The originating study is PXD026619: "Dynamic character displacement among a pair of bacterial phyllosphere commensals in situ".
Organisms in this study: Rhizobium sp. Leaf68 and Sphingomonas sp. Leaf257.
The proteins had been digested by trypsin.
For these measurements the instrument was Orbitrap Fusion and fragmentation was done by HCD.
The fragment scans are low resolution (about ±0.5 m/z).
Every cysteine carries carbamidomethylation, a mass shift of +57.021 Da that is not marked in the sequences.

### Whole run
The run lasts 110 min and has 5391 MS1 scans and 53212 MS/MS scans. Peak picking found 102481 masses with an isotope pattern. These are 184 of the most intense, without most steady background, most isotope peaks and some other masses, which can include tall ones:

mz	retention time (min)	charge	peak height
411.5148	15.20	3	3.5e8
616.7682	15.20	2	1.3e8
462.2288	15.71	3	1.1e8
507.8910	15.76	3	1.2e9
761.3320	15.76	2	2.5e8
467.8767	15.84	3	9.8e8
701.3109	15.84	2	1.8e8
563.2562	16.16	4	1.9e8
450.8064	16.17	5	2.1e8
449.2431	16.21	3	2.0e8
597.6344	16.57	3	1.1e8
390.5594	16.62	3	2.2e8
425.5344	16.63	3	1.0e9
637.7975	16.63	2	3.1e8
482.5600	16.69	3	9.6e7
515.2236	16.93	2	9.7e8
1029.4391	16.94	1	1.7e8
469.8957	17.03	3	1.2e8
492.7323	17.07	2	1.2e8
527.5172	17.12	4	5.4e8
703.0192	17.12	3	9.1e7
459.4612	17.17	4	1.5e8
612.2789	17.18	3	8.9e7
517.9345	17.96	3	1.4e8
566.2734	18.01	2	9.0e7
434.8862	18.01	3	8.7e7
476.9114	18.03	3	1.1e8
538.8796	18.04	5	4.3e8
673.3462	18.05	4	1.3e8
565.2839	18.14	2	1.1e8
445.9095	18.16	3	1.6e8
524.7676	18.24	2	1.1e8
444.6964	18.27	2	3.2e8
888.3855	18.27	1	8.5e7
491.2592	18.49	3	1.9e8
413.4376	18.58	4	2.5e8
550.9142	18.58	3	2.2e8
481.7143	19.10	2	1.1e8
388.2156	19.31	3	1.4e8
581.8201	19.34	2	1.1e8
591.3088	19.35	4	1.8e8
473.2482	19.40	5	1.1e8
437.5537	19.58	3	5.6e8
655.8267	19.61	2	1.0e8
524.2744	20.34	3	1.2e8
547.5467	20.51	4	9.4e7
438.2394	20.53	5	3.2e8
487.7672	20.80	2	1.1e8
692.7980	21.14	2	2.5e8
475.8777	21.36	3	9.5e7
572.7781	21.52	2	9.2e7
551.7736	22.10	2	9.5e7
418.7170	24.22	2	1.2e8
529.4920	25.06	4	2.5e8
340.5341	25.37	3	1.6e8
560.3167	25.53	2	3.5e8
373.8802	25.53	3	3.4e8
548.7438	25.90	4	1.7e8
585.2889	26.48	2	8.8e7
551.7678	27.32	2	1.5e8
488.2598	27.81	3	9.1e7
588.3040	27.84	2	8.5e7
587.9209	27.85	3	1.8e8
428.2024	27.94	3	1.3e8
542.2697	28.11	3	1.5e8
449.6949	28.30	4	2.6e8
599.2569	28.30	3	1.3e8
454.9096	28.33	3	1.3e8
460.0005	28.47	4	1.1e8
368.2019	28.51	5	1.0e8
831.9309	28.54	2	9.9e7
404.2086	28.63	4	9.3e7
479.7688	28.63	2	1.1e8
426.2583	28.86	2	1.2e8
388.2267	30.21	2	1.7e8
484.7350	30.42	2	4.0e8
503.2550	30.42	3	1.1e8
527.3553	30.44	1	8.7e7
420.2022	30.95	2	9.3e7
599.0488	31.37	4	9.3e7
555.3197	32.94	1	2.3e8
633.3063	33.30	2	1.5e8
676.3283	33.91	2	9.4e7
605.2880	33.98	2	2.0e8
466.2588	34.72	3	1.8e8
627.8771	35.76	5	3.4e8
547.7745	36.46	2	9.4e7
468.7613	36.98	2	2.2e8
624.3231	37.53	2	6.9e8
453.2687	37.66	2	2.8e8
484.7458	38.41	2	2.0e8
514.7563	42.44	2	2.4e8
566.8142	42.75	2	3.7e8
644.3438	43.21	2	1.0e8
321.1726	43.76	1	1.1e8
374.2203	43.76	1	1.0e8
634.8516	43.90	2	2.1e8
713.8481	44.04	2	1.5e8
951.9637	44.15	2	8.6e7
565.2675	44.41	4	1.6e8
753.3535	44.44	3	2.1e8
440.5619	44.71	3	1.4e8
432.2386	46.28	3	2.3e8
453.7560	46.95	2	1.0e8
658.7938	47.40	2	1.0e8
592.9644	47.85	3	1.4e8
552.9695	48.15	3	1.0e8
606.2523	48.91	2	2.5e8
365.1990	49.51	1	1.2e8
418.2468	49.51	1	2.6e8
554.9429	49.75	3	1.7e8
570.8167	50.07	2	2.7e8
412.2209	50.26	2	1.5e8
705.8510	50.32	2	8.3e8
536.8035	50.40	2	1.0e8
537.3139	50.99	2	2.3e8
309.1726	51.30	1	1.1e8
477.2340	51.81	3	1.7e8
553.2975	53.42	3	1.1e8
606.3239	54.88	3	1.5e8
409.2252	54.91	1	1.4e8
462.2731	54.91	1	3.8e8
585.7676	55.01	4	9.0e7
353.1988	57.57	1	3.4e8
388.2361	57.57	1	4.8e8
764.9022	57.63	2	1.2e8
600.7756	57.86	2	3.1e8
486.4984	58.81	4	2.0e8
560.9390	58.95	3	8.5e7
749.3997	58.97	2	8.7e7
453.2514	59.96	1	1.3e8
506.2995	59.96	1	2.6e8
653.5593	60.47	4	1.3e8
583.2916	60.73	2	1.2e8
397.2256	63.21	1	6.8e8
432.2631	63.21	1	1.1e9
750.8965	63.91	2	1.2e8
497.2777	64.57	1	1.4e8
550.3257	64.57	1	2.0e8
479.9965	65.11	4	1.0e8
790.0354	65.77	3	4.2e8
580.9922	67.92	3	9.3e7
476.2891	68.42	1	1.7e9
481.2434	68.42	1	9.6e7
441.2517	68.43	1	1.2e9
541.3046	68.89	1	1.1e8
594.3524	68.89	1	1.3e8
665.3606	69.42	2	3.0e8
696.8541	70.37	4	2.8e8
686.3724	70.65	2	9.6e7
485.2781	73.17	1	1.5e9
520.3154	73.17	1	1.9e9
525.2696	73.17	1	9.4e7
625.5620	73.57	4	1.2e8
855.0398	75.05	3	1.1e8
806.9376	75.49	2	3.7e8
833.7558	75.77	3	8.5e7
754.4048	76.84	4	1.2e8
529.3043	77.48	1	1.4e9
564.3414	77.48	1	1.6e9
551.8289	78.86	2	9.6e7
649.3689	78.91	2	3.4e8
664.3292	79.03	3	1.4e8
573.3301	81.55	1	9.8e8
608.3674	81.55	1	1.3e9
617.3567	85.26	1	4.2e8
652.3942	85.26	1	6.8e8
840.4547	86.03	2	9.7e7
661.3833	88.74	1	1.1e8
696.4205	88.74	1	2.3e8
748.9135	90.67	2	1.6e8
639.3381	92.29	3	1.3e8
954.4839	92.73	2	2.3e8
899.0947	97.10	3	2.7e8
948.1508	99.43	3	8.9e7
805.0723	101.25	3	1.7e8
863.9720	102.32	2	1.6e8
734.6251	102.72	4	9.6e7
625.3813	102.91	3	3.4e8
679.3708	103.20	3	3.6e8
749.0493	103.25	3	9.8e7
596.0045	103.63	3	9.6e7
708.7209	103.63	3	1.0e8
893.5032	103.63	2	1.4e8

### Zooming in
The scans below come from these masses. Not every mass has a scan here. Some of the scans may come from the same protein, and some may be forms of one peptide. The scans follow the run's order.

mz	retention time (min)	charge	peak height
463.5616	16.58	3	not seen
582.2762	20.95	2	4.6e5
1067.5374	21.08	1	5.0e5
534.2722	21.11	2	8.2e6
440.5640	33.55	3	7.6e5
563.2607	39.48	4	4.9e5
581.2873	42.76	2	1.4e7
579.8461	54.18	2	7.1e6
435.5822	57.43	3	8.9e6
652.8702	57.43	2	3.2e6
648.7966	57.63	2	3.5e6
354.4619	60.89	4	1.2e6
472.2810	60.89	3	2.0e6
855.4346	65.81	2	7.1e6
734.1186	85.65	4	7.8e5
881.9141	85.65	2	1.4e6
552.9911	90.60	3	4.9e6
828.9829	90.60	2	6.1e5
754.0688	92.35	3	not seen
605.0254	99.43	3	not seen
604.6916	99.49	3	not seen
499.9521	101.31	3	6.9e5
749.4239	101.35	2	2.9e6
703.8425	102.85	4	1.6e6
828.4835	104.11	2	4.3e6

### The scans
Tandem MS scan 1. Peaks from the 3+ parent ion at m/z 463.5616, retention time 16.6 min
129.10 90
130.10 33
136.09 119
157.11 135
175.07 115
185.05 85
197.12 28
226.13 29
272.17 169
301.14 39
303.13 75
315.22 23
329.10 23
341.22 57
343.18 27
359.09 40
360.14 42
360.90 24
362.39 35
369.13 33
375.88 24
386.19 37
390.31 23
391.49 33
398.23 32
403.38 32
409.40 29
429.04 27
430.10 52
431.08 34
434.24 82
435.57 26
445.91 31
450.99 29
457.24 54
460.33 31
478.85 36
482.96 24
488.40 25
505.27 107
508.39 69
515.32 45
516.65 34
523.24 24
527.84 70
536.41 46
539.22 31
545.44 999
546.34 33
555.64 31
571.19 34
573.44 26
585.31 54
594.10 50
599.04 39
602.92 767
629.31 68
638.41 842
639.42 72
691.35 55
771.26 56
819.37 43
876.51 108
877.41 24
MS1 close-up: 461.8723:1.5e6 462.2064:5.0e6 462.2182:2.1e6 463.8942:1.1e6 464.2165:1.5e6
Rank 1: IADGRGGAGEAMQR
Certainty: 99%
Could also be: n/a
Protein: Catalase-peroxidase (katG, A0ABU5LR48, Sphingomonas sanguinis)
Fragment annotation: {"175.07": "y1", "303.13": "y2", "434.24": "y3", "505.27": "y4", "691.35": "y6", "819.37": "y8", "876.51": "y9", "545.44": "y11^2+", "602.92": "y12^2+", "638.41": "y13^2+", "185.05": "b2", "272.17": "a3", "157.11": "a2 or y1-H2O", "877.41": "y9 isotope"}

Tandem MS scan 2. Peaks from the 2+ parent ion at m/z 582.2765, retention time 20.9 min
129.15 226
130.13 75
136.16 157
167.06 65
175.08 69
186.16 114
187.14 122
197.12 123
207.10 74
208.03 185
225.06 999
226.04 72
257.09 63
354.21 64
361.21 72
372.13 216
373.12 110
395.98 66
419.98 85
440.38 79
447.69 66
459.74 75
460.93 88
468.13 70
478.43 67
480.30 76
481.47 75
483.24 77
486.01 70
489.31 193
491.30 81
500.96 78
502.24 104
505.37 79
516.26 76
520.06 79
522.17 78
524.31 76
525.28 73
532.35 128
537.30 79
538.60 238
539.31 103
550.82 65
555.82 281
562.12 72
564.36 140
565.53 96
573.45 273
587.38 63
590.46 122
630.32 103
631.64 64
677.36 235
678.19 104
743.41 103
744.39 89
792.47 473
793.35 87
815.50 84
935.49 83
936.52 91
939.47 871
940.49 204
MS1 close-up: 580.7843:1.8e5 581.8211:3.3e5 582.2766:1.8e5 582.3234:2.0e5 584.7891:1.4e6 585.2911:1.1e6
Rank 1: SHFDSSGTLGR
Certainty: 99%
Could also be: n/a
Protein: GMC family oxidoreductase (N4G62_07575, A0ABU5LPN0, Sphingomonas sanguinis)
Fragment annotation: {"175.08": "y1", "590.46": "y6", "677.36": "y7", "792.47": "y8", "939.47": "y9", "225.06": "b2", "372.13": "b3", "207.10": "b2-H2O", "354.21": "b3-H2O", "197.12": "a2", "573.45": "parent-H2O^2+", "678.19": "y7 isotope", "793.35": "y8 isotope", "940.49": "y9 isotope"}

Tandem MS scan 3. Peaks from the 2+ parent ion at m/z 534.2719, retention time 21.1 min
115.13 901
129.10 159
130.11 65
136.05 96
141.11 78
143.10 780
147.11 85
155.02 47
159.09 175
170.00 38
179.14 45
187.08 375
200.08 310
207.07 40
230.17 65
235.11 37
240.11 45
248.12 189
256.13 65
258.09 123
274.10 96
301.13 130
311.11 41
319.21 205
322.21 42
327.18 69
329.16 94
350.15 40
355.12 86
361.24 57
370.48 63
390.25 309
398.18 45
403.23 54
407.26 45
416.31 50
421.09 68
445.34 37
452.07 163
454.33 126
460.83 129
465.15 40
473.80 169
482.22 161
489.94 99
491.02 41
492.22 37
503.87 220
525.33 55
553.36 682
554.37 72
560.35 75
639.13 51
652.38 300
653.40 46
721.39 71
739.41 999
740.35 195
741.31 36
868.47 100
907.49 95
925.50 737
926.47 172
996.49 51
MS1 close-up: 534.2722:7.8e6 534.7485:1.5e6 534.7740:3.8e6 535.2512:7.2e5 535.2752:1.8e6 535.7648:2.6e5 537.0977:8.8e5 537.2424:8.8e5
Rank 1: AAGESVYAATK
Certainty: 99%
Could also be: n/a
Protein: SDR family oxidoreductase (N4G62_07895, A0ABU5LQC6, Sphingomonas sanguinis)
Fragment annotation: {"147.11": "y1", "248.12": "y2", "319.21": "y3", "390.25": "y4", "553.36": "y5", "652.38": "y6", "739.41": "y7", "868.47": "y8", "925.50": "y9", "996.49": "y10", "143.10": "b2", "200.08": "b3", "329.16": "b4", "416.31": "b5", "129.10": "y1-H2O", "230.17": "y2-H2O", "907.49": "y9-H2O", "454.33": "y9-H2O^2+", "489.94": "y10-H2O^2+", "311.11": "b4-H2O", "398.18": "b5-H2O", "115.13": "a2", "301.13": "a4", "525.33": "parent-H2O^2+", "136.05": "Imm-Y", "554.37": "y5 isotope", "653.40": "y6 isotope", "740.35": "y7 isotope", "926.47": "y9 isotope"}

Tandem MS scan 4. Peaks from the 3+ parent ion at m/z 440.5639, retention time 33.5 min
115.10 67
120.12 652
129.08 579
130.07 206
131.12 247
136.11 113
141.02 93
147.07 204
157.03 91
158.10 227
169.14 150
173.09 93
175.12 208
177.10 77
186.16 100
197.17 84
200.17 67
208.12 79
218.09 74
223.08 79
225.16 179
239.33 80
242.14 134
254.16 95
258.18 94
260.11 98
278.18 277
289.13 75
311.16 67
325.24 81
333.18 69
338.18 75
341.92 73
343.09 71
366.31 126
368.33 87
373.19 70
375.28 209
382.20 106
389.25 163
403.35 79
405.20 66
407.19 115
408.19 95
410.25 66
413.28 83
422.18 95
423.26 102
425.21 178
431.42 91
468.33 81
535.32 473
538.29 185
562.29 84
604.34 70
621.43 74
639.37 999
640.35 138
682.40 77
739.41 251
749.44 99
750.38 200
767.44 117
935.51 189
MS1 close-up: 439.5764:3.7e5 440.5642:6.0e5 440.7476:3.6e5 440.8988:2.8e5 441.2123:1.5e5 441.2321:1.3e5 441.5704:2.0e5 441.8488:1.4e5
Rank 1: NAAKPVGFGAEMK
Certainty: 99%
Could also be: n/a
Protein: GMC family oxidoreductase (N4G62_07575, A0ABU5LPN0, Sphingomonas sanguinis)
Fragment annotation: {"147.07": "y1", "278.18": "y2", "407.19": "y3", "535.32": "y5", "682.40": "y6", "341.92": "y6^2+", "739.41": "y7", "935.51": "y9", "468.33": "y9^2+", "186.16": "b2", "389.25": "y3-H2O", "169.14": "b2-NH3", "621.43": "b7-NH3", "767.44": "b8-H2O", "158.10": "a2", "129.08": "y1-H2O or b3^2+", "120.12": "Imm-F"}

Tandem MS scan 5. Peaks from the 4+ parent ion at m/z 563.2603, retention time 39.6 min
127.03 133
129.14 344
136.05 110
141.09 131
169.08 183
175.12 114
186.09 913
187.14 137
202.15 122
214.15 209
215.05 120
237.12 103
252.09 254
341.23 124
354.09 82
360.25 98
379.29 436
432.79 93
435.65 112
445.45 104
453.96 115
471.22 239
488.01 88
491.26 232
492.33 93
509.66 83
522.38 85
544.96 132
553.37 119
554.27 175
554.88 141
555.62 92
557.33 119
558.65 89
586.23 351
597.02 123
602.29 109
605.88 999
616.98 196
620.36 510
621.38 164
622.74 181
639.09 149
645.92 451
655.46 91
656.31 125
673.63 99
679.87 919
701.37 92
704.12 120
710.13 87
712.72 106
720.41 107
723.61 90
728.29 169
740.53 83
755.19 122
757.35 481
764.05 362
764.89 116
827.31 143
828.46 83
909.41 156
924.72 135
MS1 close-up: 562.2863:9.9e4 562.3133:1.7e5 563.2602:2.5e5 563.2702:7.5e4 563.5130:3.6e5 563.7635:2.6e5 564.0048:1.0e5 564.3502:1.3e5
Rank 1: NVTSGESEHVPGDAIHEMGGAR
Certainty: 99%
Could also be: n/a
Protein: GMC family oxidoreductase (N4G62_07575, A0ABU5LPN0, Sphingomonas sanguinis)
Fragment annotation: {"175.12": "y1", "360.25": "y4", "491.26": "y5", "620.36": "y6", "757.35": "y7", "379.29": "y7^2+", "557.33": "y11^2+", "605.88": "y12^2+", "679.87": "y20^3+", "214.15": "b2", "602.29": "y6-H2O", "186.09": "a2", "471.22": "b9^2+ or y9^2+", "655.46": "b13^2+ or y13^2+", "492.33": "y5 isotope", "621.38": "y6 isotope"}

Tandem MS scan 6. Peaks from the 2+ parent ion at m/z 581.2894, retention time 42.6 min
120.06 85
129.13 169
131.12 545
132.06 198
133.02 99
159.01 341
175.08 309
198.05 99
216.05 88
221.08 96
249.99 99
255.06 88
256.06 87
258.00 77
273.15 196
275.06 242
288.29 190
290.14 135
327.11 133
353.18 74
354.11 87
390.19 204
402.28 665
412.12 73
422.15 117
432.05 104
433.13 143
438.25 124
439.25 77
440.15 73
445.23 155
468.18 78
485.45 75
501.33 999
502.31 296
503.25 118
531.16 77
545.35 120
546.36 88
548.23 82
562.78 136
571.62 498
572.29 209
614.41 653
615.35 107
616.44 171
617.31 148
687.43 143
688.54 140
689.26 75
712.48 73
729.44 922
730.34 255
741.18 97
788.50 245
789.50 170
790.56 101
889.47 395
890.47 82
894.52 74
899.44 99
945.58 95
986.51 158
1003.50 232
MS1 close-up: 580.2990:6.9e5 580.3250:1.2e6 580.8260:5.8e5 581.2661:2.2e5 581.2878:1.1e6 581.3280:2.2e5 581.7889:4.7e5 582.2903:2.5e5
Rank 1: SANCDIVNLR
Certainty: 99%
Could also be: n/a
Protein: SDR family oxidoreductase (N4G62_07895, A0ABU5LQC6, Sphingomonas sanguinis)
Fragment annotation: {"175.08": "y1", "288.29": "y2", "402.28": "y3", "501.33": "y4", "614.41": "y5", "729.44": "y6", "889.47": "y7", "445.23": "y7^2+", "1003.50": "y8", "159.01": "b2", "273.15": "b3", "433.13": "b4", "548.23": "b5", "712.48": "y6-NH3", "986.51": "y8-NH3", "255.06": "b3-H2O", "531.16": "b5-NH3", "131.12": "a2", "572.29": "parent-H2O^2+", "615.35": "y5 isotope", "730.34": "y6 isotope", "890.47": "y7 isotope"}

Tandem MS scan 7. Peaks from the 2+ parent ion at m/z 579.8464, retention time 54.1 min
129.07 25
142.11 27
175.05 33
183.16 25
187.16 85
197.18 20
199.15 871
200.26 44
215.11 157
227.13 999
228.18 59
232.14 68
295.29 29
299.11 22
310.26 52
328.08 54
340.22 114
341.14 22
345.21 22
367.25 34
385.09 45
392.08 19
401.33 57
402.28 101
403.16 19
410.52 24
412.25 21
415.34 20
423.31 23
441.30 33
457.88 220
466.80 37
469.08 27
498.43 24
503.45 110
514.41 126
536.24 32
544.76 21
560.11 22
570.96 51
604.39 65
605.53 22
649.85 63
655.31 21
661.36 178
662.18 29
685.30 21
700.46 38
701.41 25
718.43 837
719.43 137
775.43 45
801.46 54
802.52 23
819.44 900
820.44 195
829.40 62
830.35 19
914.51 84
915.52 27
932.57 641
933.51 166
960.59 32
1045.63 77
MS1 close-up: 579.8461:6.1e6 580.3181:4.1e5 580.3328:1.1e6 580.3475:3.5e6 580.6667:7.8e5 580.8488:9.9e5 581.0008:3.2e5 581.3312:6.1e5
Rank 1: ILLTGGTTGIGR
Certainty: 99%
Could also be: n/a
Protein: SDR family oxidoreductase (N4G62_07895, A0ABU5LQC6, Sphingomonas sanguinis)
Fragment annotation: {"175.05": "y1", "232.14": "y2", "345.21": "y3", "402.28": "y4", "503.45": "y5", "604.39": "y6", "661.36": "y7", "718.43": "y8", "819.44": "y9", "932.57": "y10", "466.80": "y10^2+", "1045.63": "y11", "227.13": "b2", "340.22": "b3", "441.30": "b4", "498.43": "b5", "215.11": "y2-NH3", "700.46": "y8-H2O", "801.46": "y9-H2O", "914.51": "y10-H2O", "457.88": "y10-H2O^2+", "514.41": "y11-H2O^2+", "423.31": "b4-H2O", "199.15": "a2", "570.96": "parent-H2O^2+", "403.16": "y4 isotope", "605.53": "y6 isotope", "662.18": "y7 isotope", "719.43": "y8 isotope", "820.44": "y9 isotope", "933.51": "y10 isotope"}

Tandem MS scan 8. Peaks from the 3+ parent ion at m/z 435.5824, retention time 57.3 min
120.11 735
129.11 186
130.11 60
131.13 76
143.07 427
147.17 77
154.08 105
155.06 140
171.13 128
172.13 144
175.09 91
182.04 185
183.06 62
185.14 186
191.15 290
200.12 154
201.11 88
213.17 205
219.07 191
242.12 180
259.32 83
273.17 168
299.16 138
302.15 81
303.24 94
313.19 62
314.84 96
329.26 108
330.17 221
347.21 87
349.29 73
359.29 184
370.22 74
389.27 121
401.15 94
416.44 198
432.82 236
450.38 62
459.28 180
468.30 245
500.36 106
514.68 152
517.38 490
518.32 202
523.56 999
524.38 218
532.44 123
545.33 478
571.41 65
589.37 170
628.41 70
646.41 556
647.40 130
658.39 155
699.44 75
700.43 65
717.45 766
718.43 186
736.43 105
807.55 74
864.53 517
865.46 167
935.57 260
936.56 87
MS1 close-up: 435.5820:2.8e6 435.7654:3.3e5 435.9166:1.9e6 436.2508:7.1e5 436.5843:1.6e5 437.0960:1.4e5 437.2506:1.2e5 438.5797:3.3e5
Rank 1: AGIQAFAETLRK
Certainty: 99%
Could also be: n/a
Protein: SDR family oxidoreductase (N4G62_07895, A0ABU5LQC6, Sphingomonas sanguinis)
Fragment annotation: {"147.17": "y1", "303.24": "y2", "416.44": "y3", "517.38": "y4", "259.32": "y4^2+", "646.41": "y5", "717.45": "y6", "359.29": "y6^2+", "864.53": "y7", "432.82": "y7^2+", "935.57": "y8", "468.30": "y8^2+", "532.44": "y9^2+", "129.11": "b2", "242.12": "b3", "370.22": "b4", "330.17": "b7^2+", "500.36": "y4-NH3", "628.41": "y5-H2O", "699.44": "y6-H2O", "523.56": "y9-H2O^2+", "120.11": "Imm-F", "518.32": "y4 isotope", "647.40": "y5 isotope", "718.43": "y6 isotope", "865.46": "y7 isotope", "936.56": "y8 isotope"}

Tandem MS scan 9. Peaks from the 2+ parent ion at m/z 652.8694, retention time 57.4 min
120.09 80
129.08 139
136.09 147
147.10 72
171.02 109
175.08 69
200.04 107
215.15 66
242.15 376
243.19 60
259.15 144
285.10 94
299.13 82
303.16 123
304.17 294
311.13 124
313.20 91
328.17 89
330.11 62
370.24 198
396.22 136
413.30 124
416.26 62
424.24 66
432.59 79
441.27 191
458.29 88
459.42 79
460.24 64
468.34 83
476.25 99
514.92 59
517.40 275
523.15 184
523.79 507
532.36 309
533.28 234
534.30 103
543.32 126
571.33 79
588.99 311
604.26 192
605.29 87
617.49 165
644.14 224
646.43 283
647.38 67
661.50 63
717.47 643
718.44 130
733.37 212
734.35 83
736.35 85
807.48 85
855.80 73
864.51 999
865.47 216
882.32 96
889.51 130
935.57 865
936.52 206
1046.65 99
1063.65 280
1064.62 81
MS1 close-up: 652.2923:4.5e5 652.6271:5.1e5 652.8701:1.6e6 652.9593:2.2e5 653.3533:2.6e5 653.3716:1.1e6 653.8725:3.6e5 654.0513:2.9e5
Same neutral mass as scan 8, at another charge and at about the same time. Recurring here: scan 8's y3, y4, y5, y6, y7, y8, y8^2+ and y9^2+.
Rank 1: AGIQAFAETLRK
Certainty: 99%
Could also be: n/a
Protein: SDR family oxidoreductase (N4G62_07895, A0ABU5LQC6, Sphingomonas sanguinis)
Fragment annotation: {"147.10": "y1", "303.16": "y2", "416.26": "y3", "517.40": "y4", "646.43": "y5", "717.47": "y6", "864.51": "y7", "935.57": "y8", "468.34": "y8^2+", "1063.65": "y9", "532.36": "y9^2+", "588.99": "y10^2+", "617.49": "y11^2+", "129.08": "b2", "242.15": "b3", "370.24": "b4", "441.27": "b5", "889.51": "b9", "424.24": "b5-NH3", "571.33": "b6-NH3", "413.30": "a5", "644.14": "parent-H2O^2+", "120.09": "Imm-F", "647.38": "y5 isotope", "718.44": "y6 isotope", "865.47": "y7 isotope", "936.52": "y8 isotope", "1064.62": "y9 isotope"}

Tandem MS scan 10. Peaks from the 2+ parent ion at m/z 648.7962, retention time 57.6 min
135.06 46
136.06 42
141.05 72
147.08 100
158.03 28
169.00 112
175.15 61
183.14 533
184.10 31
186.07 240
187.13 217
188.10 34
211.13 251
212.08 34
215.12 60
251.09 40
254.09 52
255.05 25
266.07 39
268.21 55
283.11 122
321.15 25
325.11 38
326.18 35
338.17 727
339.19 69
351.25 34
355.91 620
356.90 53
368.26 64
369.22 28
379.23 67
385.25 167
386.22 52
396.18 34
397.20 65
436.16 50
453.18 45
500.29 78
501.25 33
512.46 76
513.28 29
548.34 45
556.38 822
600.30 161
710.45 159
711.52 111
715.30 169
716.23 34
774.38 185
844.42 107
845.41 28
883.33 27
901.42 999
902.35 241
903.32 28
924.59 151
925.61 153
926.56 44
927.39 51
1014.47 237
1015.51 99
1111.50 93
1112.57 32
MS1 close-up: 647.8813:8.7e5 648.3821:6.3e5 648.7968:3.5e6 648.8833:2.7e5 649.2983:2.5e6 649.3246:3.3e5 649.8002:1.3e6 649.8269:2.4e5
Rank 1: ANPLGEDFDYR
Certainty: 99%
Could also be: n/a
Protein: Catalase-peroxidase (katG, A0ABU5LR48, Sphingomonas sanguinis)
Fragment annotation: {"175.15": "y1", "338.17": "y2", "600.30": "y4", "715.30": "y5", "901.42": "y7", "1014.47": "y8", "1111.50": "y9", "556.38": "y9^2+", "186.07": "b2", "283.11": "b3", "396.18": "b4", "321.15": "y2-NH3", "883.33": "y7-H2O", "169.00": "b2-NH3", "266.07": "b3-NH3", "379.23": "b4-NH3", "368.26": "a4", "844.42": "b8 or y6", "716.23": "y5 isotope", "902.35": "y7 isotope", "1015.51": "y8 isotope", "1112.57": "y9 isotope"}

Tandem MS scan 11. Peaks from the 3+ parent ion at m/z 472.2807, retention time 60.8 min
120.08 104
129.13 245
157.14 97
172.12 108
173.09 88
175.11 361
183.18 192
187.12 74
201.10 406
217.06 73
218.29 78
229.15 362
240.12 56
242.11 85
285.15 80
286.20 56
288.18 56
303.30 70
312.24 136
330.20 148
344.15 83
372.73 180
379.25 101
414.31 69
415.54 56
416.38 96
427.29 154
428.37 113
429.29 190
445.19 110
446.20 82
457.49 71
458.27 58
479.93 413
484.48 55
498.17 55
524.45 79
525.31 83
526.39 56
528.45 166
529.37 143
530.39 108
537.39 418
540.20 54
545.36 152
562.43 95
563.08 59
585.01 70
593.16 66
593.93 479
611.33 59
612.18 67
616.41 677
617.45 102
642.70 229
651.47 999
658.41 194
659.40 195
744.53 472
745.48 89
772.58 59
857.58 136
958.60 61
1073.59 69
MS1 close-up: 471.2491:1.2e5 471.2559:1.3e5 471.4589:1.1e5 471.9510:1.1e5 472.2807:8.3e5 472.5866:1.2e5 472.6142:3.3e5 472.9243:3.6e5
Rank 1: IDLDTLKAEIKR
Certainty: 99%
Could also be: n/a
Protein: a variant or close relative of Catalase-peroxidase (katG, A0ABU5LR48, Sphingomonas sanguinis)
Fragment annotation: {"175.11": "y1", "303.30": "y2", "416.38": "y3", "545.36": "y4", "616.41": "y5", "744.53": "y6", "372.73": "y6^2+", "857.58": "y7", "958.60": "y8", "479.93": "y8^2+", "1073.59": "y9", "537.39": "y9^2+", "593.93": "y10^2+", "651.47": "y11^2+", "229.15": "b2", "157.14": "y1-H2O", "285.15": "y2-H2O", "585.01": "y10-H2O^2+", "540.20": "b5-H2O", "201.10": "a2", "429.29": "y7^2+ or a4", "528.45": "y9-H2O^2+ or y4-NH3", "617.45": "y5 isotope", "745.48": "y6 isotope"}

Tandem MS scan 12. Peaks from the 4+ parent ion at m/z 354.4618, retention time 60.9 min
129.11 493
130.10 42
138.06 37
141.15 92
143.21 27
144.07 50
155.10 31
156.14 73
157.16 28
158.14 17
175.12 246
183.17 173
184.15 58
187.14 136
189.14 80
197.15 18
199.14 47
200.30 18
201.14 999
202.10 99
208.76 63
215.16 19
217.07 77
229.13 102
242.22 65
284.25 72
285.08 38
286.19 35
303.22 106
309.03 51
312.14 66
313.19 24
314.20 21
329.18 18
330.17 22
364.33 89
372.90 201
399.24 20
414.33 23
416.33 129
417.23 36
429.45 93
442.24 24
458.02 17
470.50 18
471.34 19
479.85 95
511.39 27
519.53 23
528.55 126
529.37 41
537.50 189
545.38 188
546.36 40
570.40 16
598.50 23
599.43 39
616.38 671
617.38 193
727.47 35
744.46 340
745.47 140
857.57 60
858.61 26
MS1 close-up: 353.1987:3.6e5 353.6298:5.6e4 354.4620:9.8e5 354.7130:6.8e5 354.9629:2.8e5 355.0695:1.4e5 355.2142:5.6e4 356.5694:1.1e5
Same neutral mass as scan 11, in a different charge state and at about the same time. Recurring here: that scan's y3, y4, y5, y6, y6^2+, y7, y8^2+ and y9^2+.
Rank 1: IDLDTLKAEIKR
Certainty: 99%
Could also be: n/a
Protein: a variant or close relative of Catalase-peroxidase (katG, A0ABU5LR48, Sphingomonas sanguinis)
Fragment annotation: {"175.12": "y1", "303.22": "y2", "416.33": "y3", "208.76": "y3^2+", "545.38": "y4", "616.38": "y5", "744.46": "y6", "372.90": "y6^2+", "857.57": "y7", "429.45": "y7^2+", "479.85": "y8^2+", "537.50": "y9^2+", "229.13": "b2", "399.24": "y3-NH3", "727.47": "y6-NH3", "528.55": "y9-H2O^2+", "201.14": "a2", "417.23": "y3 isotope", "546.36": "y4 isotope", "617.38": "y5 isotope", "745.47": "y6 isotope", "858.61": "y7 isotope"}

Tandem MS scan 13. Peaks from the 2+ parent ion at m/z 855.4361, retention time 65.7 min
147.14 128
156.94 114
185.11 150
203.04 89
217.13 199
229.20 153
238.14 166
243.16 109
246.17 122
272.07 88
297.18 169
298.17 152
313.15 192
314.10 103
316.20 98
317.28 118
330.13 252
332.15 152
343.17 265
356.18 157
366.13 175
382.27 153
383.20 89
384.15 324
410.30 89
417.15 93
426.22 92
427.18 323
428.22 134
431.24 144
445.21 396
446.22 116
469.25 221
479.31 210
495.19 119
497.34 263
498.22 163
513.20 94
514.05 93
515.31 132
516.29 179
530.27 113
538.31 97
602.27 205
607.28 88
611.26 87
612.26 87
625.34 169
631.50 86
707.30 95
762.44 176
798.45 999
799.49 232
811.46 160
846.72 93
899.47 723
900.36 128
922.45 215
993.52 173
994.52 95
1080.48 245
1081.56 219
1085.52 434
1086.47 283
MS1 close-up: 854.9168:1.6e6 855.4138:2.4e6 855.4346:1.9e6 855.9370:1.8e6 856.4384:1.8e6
Rank 1: SPAGALQWTPVSGDAPR
Certainty: 99%
Could also be: n/a
Protein: Catalase-peroxidase (katG, A0ABU5LR48, Sphingomonas sanguinis)
Fragment annotation: {"272.07": "y2", "343.17": "y3", "515.31": "y5", "602.27": "y6", "798.45": "y8", "899.47": "y9", "1085.52": "y10", "185.11": "b2", "313.15": "b4", "384.15": "b5", "497.34": "b6", "625.34": "b7", "811.46": "b8", "238.14": "b3-H2O", "366.13": "b5-H2O", "479.31": "b6-H2O", "607.28": "b7-H2O", "356.18": "a5", "469.25": "a6", "846.72": "parent-H2O^2+", "799.49": "y8 isotope", "900.36": "y9 isotope", "1086.47": "y10 isotope"}

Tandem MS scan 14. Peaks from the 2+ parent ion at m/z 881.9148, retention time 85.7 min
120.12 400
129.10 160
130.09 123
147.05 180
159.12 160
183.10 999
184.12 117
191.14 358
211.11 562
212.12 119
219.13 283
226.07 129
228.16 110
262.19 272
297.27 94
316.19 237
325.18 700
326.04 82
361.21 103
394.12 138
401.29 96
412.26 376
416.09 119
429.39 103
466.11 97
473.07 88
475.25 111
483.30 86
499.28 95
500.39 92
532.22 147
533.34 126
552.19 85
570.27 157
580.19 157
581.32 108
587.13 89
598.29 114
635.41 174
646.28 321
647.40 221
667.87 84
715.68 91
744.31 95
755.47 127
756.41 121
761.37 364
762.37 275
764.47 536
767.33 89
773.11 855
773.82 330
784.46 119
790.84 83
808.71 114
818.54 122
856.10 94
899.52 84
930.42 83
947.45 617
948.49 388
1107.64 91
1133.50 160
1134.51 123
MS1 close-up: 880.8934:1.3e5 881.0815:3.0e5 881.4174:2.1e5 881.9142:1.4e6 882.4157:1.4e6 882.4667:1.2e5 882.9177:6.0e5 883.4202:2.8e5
Rank 1: FAPINSWWDNGNVDK
Certainty: 99%
Could also be: n/a
Protein: Catalase-peroxidase (katG, A0ABU5LR48, Sphingomonas sanguinis)
Fragment annotation: {"147.05": "y1", "262.19": "y2", "361.21": "y3", "475.25": "y4", "532.22": "y5", "646.28": "y6", "761.37": "y7", "947.45": "y8", "1133.50": "y9", "667.87": "y11^2+", "773.11": "y13^2+", "219.13": "b2", "316.19": "b3", "429.39": "b4", "129.10": "y1-H2O", "744.31": "y7-NH3", "930.42": "y8-NH3", "191.14": "a2", "401.29": "a4", "159.12": "Imm-W", "948.49": "y8 isotope", "1134.51": "y9 isotope"}

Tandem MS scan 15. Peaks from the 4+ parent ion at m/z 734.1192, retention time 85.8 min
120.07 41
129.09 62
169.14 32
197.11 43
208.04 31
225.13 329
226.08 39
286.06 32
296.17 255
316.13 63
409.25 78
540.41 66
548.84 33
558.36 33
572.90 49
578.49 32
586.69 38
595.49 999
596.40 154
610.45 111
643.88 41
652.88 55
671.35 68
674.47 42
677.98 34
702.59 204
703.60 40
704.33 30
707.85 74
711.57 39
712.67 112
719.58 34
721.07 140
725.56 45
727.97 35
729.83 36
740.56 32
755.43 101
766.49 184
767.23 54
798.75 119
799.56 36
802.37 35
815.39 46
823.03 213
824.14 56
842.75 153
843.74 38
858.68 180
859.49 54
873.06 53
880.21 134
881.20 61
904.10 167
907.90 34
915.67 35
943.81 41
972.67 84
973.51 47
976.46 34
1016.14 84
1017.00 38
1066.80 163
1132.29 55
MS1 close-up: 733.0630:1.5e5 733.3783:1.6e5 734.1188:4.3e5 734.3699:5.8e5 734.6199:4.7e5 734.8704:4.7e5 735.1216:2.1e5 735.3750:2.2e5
Rank 1: SHALMMMTSDIALKVDPVYRPICER
Certainty: 99%
Could also be: n/a
Protein: Catalase-peroxidase (katG, A0ABU5LR48, Sphingomonas sanguinis)
Fragment annotation: {"674.47": "y5", "595.49": "y9^2+", "652.88": "y10^2+", "823.03": "y13^2+", "858.68": "y14^2+", "972.67": "y16^2+", "1016.14": "y17^2+", "1066.80": "y18^2+", "1132.29": "y19^2+", "755.43": "y19^3+", "798.75": "y20^3+", "842.75": "y21^3+", "880.21": "y22^3+", "904.10": "y23^3+", "225.13": "b2", "296.17": "b3", "409.25": "b4", "540.41": "b5", "671.35": "b6", "802.37": "b7", "815.39": "b15^2+", "873.06": "b16^2+", "976.46": "y7-NH3", "197.11": "a2"}

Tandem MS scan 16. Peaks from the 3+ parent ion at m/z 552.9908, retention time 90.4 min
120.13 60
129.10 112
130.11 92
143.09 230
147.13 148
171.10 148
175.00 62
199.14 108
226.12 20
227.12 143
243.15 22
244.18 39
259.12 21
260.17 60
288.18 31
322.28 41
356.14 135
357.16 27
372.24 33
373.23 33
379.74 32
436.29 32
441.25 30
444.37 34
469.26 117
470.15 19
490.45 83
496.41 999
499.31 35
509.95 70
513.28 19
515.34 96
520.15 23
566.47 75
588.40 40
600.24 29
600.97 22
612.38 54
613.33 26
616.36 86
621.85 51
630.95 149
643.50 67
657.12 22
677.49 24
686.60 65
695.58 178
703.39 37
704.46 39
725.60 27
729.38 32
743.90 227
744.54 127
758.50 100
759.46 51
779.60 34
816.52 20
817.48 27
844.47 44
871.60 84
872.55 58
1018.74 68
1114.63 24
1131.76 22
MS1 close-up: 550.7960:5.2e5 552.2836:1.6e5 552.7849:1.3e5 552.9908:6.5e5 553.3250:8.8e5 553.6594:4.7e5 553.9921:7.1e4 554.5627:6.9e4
Rank 1: VAPEELFLDKAALLK
Certainty: 99%
Could also be: n/a
Protein: Catalase-peroxidase (katG, A0ABU5LR48, Sphingomonas sanguinis)
Fragment annotation: {"147.13": "y1", "260.17": "y2", "373.23": "y3", "444.37": "y4", "515.34": "y5", "643.50": "y6", "322.28": "y6^2+", "758.50": "y7", "379.74": "y7^2+", "871.60": "y8", "436.29": "y8^2+", "1018.74": "y9", "509.95": "y9^2+", "1131.76": "y10", "566.47": "y10^2+", "630.95": "y11^2+", "695.58": "y12^2+", "743.90": "y13^2+", "496.41": "y13^3+", "779.60": "y14^2+", "171.10": "b2", "199.14": "b4^2+", "129.10": "y1-H2O", "243.15": "y2-NH3", "441.25": "b8-H2O^2+", "143.09": "a2", "120.13": "Imm-F", "759.46": "y7 isotope", "872.55": "y8 isotope"}

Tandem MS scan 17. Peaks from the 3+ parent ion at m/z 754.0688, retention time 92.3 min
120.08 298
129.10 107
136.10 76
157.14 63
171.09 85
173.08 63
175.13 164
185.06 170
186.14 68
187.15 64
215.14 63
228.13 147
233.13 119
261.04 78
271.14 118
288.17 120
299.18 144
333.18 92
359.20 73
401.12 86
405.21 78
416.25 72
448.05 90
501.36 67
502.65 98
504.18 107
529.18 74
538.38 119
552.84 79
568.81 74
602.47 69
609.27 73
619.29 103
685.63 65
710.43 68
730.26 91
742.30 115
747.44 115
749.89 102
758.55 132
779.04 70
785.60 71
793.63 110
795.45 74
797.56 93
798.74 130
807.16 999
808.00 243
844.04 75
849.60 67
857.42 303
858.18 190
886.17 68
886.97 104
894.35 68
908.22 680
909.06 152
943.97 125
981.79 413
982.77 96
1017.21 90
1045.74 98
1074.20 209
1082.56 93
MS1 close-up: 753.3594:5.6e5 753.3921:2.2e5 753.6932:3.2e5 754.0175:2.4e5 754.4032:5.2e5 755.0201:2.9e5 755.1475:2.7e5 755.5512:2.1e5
Rank 1: IGGAFTTPPTLAEWYPNRLR
Certainty: 99%
Could also be: n/a
Protein: a variant or close relative of Catalase-peroxidase (katG, A0ABU5LR48, Sphingomonas sanguinis)
Fragment annotation: {"175.13": "y1", "288.17": "y2", "758.55": "y12^2+", "807.16": "y13^2+", "538.38": "y13^3+", "857.42": "y14^2+", "908.22": "y15^2+", "981.79": "y16^2+", "1017.21": "y17^2+", "1045.74": "y18^2+", "1074.20": "y19^2+", "171.09": "b2", "228.13": "b3", "299.18": "b4", "157.14": "y1-H2O", "271.14": "y2-NH3 or a4", "120.08": "Imm-F", "136.10": "Imm-Y"}

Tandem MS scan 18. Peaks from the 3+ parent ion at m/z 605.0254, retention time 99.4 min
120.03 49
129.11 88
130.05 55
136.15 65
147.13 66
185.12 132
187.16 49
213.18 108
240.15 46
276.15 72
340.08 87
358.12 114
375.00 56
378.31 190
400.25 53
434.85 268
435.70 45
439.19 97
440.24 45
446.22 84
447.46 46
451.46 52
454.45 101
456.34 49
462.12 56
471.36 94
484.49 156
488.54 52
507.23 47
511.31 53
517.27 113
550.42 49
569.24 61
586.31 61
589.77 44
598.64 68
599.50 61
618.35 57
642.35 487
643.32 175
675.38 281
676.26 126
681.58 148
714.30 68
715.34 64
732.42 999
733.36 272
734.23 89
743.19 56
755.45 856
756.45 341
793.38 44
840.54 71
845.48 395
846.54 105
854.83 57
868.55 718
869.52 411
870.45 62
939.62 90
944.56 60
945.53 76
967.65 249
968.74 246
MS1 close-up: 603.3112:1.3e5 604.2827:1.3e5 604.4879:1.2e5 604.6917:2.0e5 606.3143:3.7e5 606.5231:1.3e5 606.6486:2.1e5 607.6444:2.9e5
Rank 1: RVSLADLIVLGGTAAVEK with an M+1 precursor
Certainty: 99%
Could also be: n/a
Protein: Catalase-peroxidase (katG, A0ABU5LR48, Sphingomonas sanguinis)
Fragment annotation: {"147.13": "y1", "276.15": "y2", "446.22": "y4", "517.27": "y5", "618.35": "y6", "675.38": "y7", "732.42": "y8", "845.48": "y9", "944.56": "y10", "456.34": "b4", "642.35": "b6", "755.45": "b7", "378.31": "b7^2+", "868.55": "b8", "434.85": "b8^2+", "967.65": "b9", "484.49": "b9^2+", "714.30": "y8-H2O", "439.19": "b4-NH3", "840.54": "a8", "129.11": "a1 or y1-H2O", "676.26": "y7 isotope", "733.36": "y8 isotope", "756.45": "b7 isotope", "846.54": "y9 isotope", "869.52": "b8 isotope"}

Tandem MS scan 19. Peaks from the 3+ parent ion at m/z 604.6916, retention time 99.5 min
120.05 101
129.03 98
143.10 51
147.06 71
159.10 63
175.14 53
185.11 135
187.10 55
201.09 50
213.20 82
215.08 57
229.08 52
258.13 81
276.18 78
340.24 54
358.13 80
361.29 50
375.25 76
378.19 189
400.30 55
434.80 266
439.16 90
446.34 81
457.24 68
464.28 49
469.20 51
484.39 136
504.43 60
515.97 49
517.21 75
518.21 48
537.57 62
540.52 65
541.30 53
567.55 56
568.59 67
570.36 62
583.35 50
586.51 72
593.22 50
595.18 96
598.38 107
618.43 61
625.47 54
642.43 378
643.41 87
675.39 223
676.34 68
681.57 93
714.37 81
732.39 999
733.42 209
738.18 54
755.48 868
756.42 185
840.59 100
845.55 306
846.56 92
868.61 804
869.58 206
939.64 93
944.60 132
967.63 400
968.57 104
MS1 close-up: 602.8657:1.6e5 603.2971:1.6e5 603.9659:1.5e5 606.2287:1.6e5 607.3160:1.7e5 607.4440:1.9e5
Rank 1: RVSLADLIVLGGTAAVEK
Certainty: 99%
Could also be: n/a
Protein: Catalase-peroxidase (katG, A0ABU5LR48, Sphingomonas sanguinis)
Fragment annotation: {"147.06": "y1", "276.18": "y2", "375.25": "y3", "446.34": "y4", "517.21": "y5", "618.43": "y6", "675.39": "y7", "732.39": "y8", "845.55": "y9", "944.60": "y10", "642.43": "b6", "755.48": "b7", "378.19": "b7^2+", "868.61": "b8", "434.80": "b8^2+", "967.63": "b9", "484.39": "b9^2+", "258.13": "y2-H2O", "714.37": "y8-H2O", "625.47": "b6-NH3", "840.59": "a8", "676.34": "y7 isotope", "733.42": "y8 isotope", "756.42": "b7 isotope", "846.56": "y9 isotope", "869.58": "b8 isotope", "968.57": "b9 isotope"}

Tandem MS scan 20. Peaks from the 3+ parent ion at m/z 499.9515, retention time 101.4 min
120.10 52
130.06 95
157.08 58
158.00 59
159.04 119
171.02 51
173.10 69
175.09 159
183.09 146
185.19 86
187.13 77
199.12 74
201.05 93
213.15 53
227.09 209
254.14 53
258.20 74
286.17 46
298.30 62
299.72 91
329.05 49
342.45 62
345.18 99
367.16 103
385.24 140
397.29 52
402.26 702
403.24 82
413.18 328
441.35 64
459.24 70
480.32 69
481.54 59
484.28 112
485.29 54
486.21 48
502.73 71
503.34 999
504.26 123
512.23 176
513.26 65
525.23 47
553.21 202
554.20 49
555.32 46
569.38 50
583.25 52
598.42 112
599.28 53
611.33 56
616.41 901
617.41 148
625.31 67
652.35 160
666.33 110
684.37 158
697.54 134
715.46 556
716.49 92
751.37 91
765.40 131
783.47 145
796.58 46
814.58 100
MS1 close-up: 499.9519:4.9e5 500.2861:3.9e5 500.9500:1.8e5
Rank 1: LSAPEWVVLTGGLR
Certainty: 99%
Could also be: n/a
Protein: Catalase-peroxidase (katG, A0ABU5LR48, Sphingomonas sanguinis)
Fragment annotation: {"175.09": "y1", "345.18": "y3", "402.26": "y4", "503.34": "y5", "616.41": "y6", "715.46": "y7", "814.58": "y8", "201.05": "b2", "684.37": "b6", "783.47": "b7", "385.24": "y4-NH3", "598.42": "y6-H2O", "183.09": "b2-H2O", "254.14": "b3-H2O", "480.32": "b5-H2O", "666.33": "b6-H2O", "765.40": "b7-H2O", "159.04": "Imm-W", "403.24": "y4 isotope", "504.26": "y5 isotope", "599.28": "y6-H2O isotope", "617.41": "y6 isotope", "716.49": "y7 isotope"}

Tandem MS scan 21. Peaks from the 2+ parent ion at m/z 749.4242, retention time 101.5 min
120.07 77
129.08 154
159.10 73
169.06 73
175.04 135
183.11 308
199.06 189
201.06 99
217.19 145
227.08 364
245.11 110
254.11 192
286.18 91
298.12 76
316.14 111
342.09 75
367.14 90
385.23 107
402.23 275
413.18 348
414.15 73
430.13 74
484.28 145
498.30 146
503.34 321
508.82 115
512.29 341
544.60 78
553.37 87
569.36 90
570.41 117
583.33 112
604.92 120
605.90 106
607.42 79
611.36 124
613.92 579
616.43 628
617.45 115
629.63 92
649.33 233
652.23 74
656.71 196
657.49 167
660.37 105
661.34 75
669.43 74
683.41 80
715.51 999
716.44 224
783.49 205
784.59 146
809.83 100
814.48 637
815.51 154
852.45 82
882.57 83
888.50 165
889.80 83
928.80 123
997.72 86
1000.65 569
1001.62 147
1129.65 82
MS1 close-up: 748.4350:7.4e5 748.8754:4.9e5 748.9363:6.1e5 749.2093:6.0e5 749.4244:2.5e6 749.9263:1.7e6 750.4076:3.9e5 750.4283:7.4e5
The same neutral mass as scan 20, at another charge and at about the same time. Shared peaks include scan 20's b2, b7, y1, y4, y5, y6, y7 and y8.
Rank 1: LSAPEWVVLTGGLR
Certainty: 99%
Could also be: n/a
Protein: Catalase-peroxidase (katG, A0ABU5LR48, Sphingomonas sanguinis)
Fragment annotation: {"175.04": "y1", "402.23": "y4", "503.34": "y5", "616.43": "y6", "715.51": "y7", "814.48": "y8", "1000.65": "y9", "1129.65": "y10", "613.92": "y11^2+", "649.33": "y12^2+", "201.06": "b2", "498.30": "b5", "783.49": "b7", "882.57": "b8", "385.23": "y4-NH3", "183.11": "b2-H2O", "254.11": "b3-H2O", "159.10": "Imm-W", "617.45": "y6 isotope", "716.44": "y7 isotope", "815.51": "y8 isotope", "1001.62": "y9 isotope"}

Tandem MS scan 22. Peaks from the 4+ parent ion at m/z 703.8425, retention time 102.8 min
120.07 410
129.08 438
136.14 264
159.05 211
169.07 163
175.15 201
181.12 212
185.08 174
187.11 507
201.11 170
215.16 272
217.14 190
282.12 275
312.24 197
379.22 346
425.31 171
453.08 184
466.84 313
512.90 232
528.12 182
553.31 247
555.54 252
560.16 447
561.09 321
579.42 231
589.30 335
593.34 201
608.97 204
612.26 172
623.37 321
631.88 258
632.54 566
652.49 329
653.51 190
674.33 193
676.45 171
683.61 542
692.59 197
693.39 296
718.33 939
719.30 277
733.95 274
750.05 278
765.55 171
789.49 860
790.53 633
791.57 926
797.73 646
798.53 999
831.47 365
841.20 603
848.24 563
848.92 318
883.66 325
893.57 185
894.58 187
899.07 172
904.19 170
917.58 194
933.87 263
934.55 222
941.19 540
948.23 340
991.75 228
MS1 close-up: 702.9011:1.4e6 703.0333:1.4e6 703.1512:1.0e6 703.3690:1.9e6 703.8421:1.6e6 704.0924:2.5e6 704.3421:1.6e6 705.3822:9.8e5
Rank 1: RDTTDELTDADSFEWLKPVVDGFR
Certainty: 99%
Could also be: n/a
Protein: Catalase-peroxidase (katG, A0ABU5LR48, Sphingomonas sanguinis)
Fragment annotation: {"175.15": "y1", "379.22": "y3", "593.34": "y5", "789.49": "y7", "917.58": "y8", "848.24": "y14^2+", "883.66": "y15^2+", "941.19": "y16^2+", "991.75": "y17^2+", "187.11": "b3^2+", "589.30": "b5", "718.33": "b6", "831.47": "b7", "466.84": "b8^2+", "129.08": "a1", "120.07": "Imm-F", "159.05": "Imm-W", "719.30": "b6 isotope"}

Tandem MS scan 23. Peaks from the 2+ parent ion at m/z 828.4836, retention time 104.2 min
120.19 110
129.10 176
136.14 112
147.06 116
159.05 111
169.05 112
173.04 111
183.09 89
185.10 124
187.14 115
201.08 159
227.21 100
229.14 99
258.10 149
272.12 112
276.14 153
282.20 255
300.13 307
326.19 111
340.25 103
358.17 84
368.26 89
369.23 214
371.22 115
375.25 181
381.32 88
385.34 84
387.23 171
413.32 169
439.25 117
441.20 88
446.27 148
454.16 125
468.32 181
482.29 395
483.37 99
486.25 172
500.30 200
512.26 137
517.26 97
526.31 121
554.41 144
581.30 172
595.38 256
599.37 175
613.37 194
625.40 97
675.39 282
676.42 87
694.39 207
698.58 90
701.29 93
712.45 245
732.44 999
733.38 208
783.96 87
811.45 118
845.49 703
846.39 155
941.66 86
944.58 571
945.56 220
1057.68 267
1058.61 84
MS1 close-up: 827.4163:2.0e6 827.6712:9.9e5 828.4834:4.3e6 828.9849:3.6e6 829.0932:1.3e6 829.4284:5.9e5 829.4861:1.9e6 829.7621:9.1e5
Against scan 19, this peptide measures about 156.10 Da lighter. The peaks in common include that scan's y2, y3, y4, y5, y7, y8, y9 and y10. Moved by the same mass: that scan's b6 to 486.25 (b5 here), b7 to 599.37 (b6 here), b8 to 712.45 (b7 here), b9 to 811.45 (b8 here).
Rank 1: VSLADLIVLGGTAAVEK
Certainty: 99%
Could also be: n/a
Protein: Catalase-peroxidase (katG, A0ABU5LR48, Sphingomonas sanguinis)
Fragment annotation: {"147.06": "y1", "276.14": "y2", "375.25": "y3", "446.27": "y4", "517.26": "y5", "675.39": "y7", "732.44": "y8", "845.49": "y9", "944.58": "y10", "1057.68": "y11", "187.14": "b2", "300.13": "b3", "371.22": "b4", "486.25": "b5", "599.37": "b6", "712.45": "b7", "811.45": "b8", "129.10": "y1-H2O", "500.30": "y5-NH3", "169.05": "b2-H2O", "282.20": "b3-H2O", "468.32": "b5-H2O", "581.30": "b6-H2O", "694.39": "b7-H2O", "159.05": "a2", "676.42": "y7 isotope", "733.38": "y8 isotope", "846.39": "y9 isotope", "945.56": "y10 isotope", "1058.61": "y11 isotope"}

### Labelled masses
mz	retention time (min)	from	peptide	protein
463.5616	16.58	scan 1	IADGRGGAGEAMQR	katG
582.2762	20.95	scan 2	SHFDSSGTLGR	GMC family oxidoreductase (A0ABU5LPN0)
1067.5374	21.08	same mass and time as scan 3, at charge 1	AAGESVYAATK	SDR family oxidoreductase (A0ABU5LQC6)
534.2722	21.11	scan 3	AAGESVYAATK	SDR family oxidoreductase (A0ABU5LQC6)
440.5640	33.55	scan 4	NAAKPVGFGAEMK	GMC family oxidoreductase (A0ABU5LPN0)
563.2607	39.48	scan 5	NVTSGESEHVPGDAIHEMGGAR	GMC family oxidoreductase (A0ABU5LPN0)
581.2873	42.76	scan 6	SANCDIVNLR	SDR family oxidoreductase (A0ABU5LQC6)
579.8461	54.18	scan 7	ILLTGGTTGIGR	SDR family oxidoreductase (A0ABU5LQC6)
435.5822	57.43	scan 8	AGIQAFAETLRK	SDR family oxidoreductase (A0ABU5LQC6)
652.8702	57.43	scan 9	AGIQAFAETLRK	SDR family oxidoreductase (A0ABU5LQC6)
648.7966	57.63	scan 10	ANPLGEDFDYR	katG
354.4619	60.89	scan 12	IDLDTLKAEIKR	a variant or close relative of katG
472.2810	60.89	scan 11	IDLDTLKAEIKR	a variant or close relative of katG
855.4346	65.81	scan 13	SPAGALQWTPVSGDAPR	katG
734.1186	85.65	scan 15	SHALMMMTSDIALKVDPVYRPICER	katG
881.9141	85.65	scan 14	FAPINSWWDNGNVDK	katG
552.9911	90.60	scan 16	VAPEELFLDKAALLK	katG
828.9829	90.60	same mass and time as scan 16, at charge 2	VAPEELFLDKAALLK	katG
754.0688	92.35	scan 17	IGGAFTTPPTLAEWYPNRLR	a variant or close relative of katG
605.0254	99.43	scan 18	RVSLADLIVLGGTAAVEK with an M+1 precursor	katG
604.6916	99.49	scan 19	RVSLADLIVLGGTAAVEK	katG
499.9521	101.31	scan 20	LSAPEWVVLTGGLR	katG
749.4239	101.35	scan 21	LSAPEWVVLTGGLR	katG
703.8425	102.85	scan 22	RDTTDELTDADSFEWLKPVVDGFR	katG
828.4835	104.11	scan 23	VSLADLIVLGGTAAVEK	katG

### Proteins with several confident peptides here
- Scans 1, 10, 11, 12, 13, 14, 15, 16, 17, 18, 19, 20, 21, 22 and 23: 12 peptides of Catalase-peroxidase (katG, A0ABU5LR48, Sphingomonas sanguinis) or of its close relatives.
- Scans 2, 4 and 5: 3 peptides of GMC family oxidoreductase (N4G62_07575, A0ABU5LPN0, Sphingomonas sanguinis). These scans cover residues 321-331, 391-403 and 477-498 of its 560 residues.
- Scans 3, 6, 7, 8 and 9: 4 peptides of SDR family oxidoreductase (N4G62_07895, A0ABU5LQC6, Sphingomonas sanguinis). These scans cover residues 14-25, 151-173 and 228-237 of its 246 residues.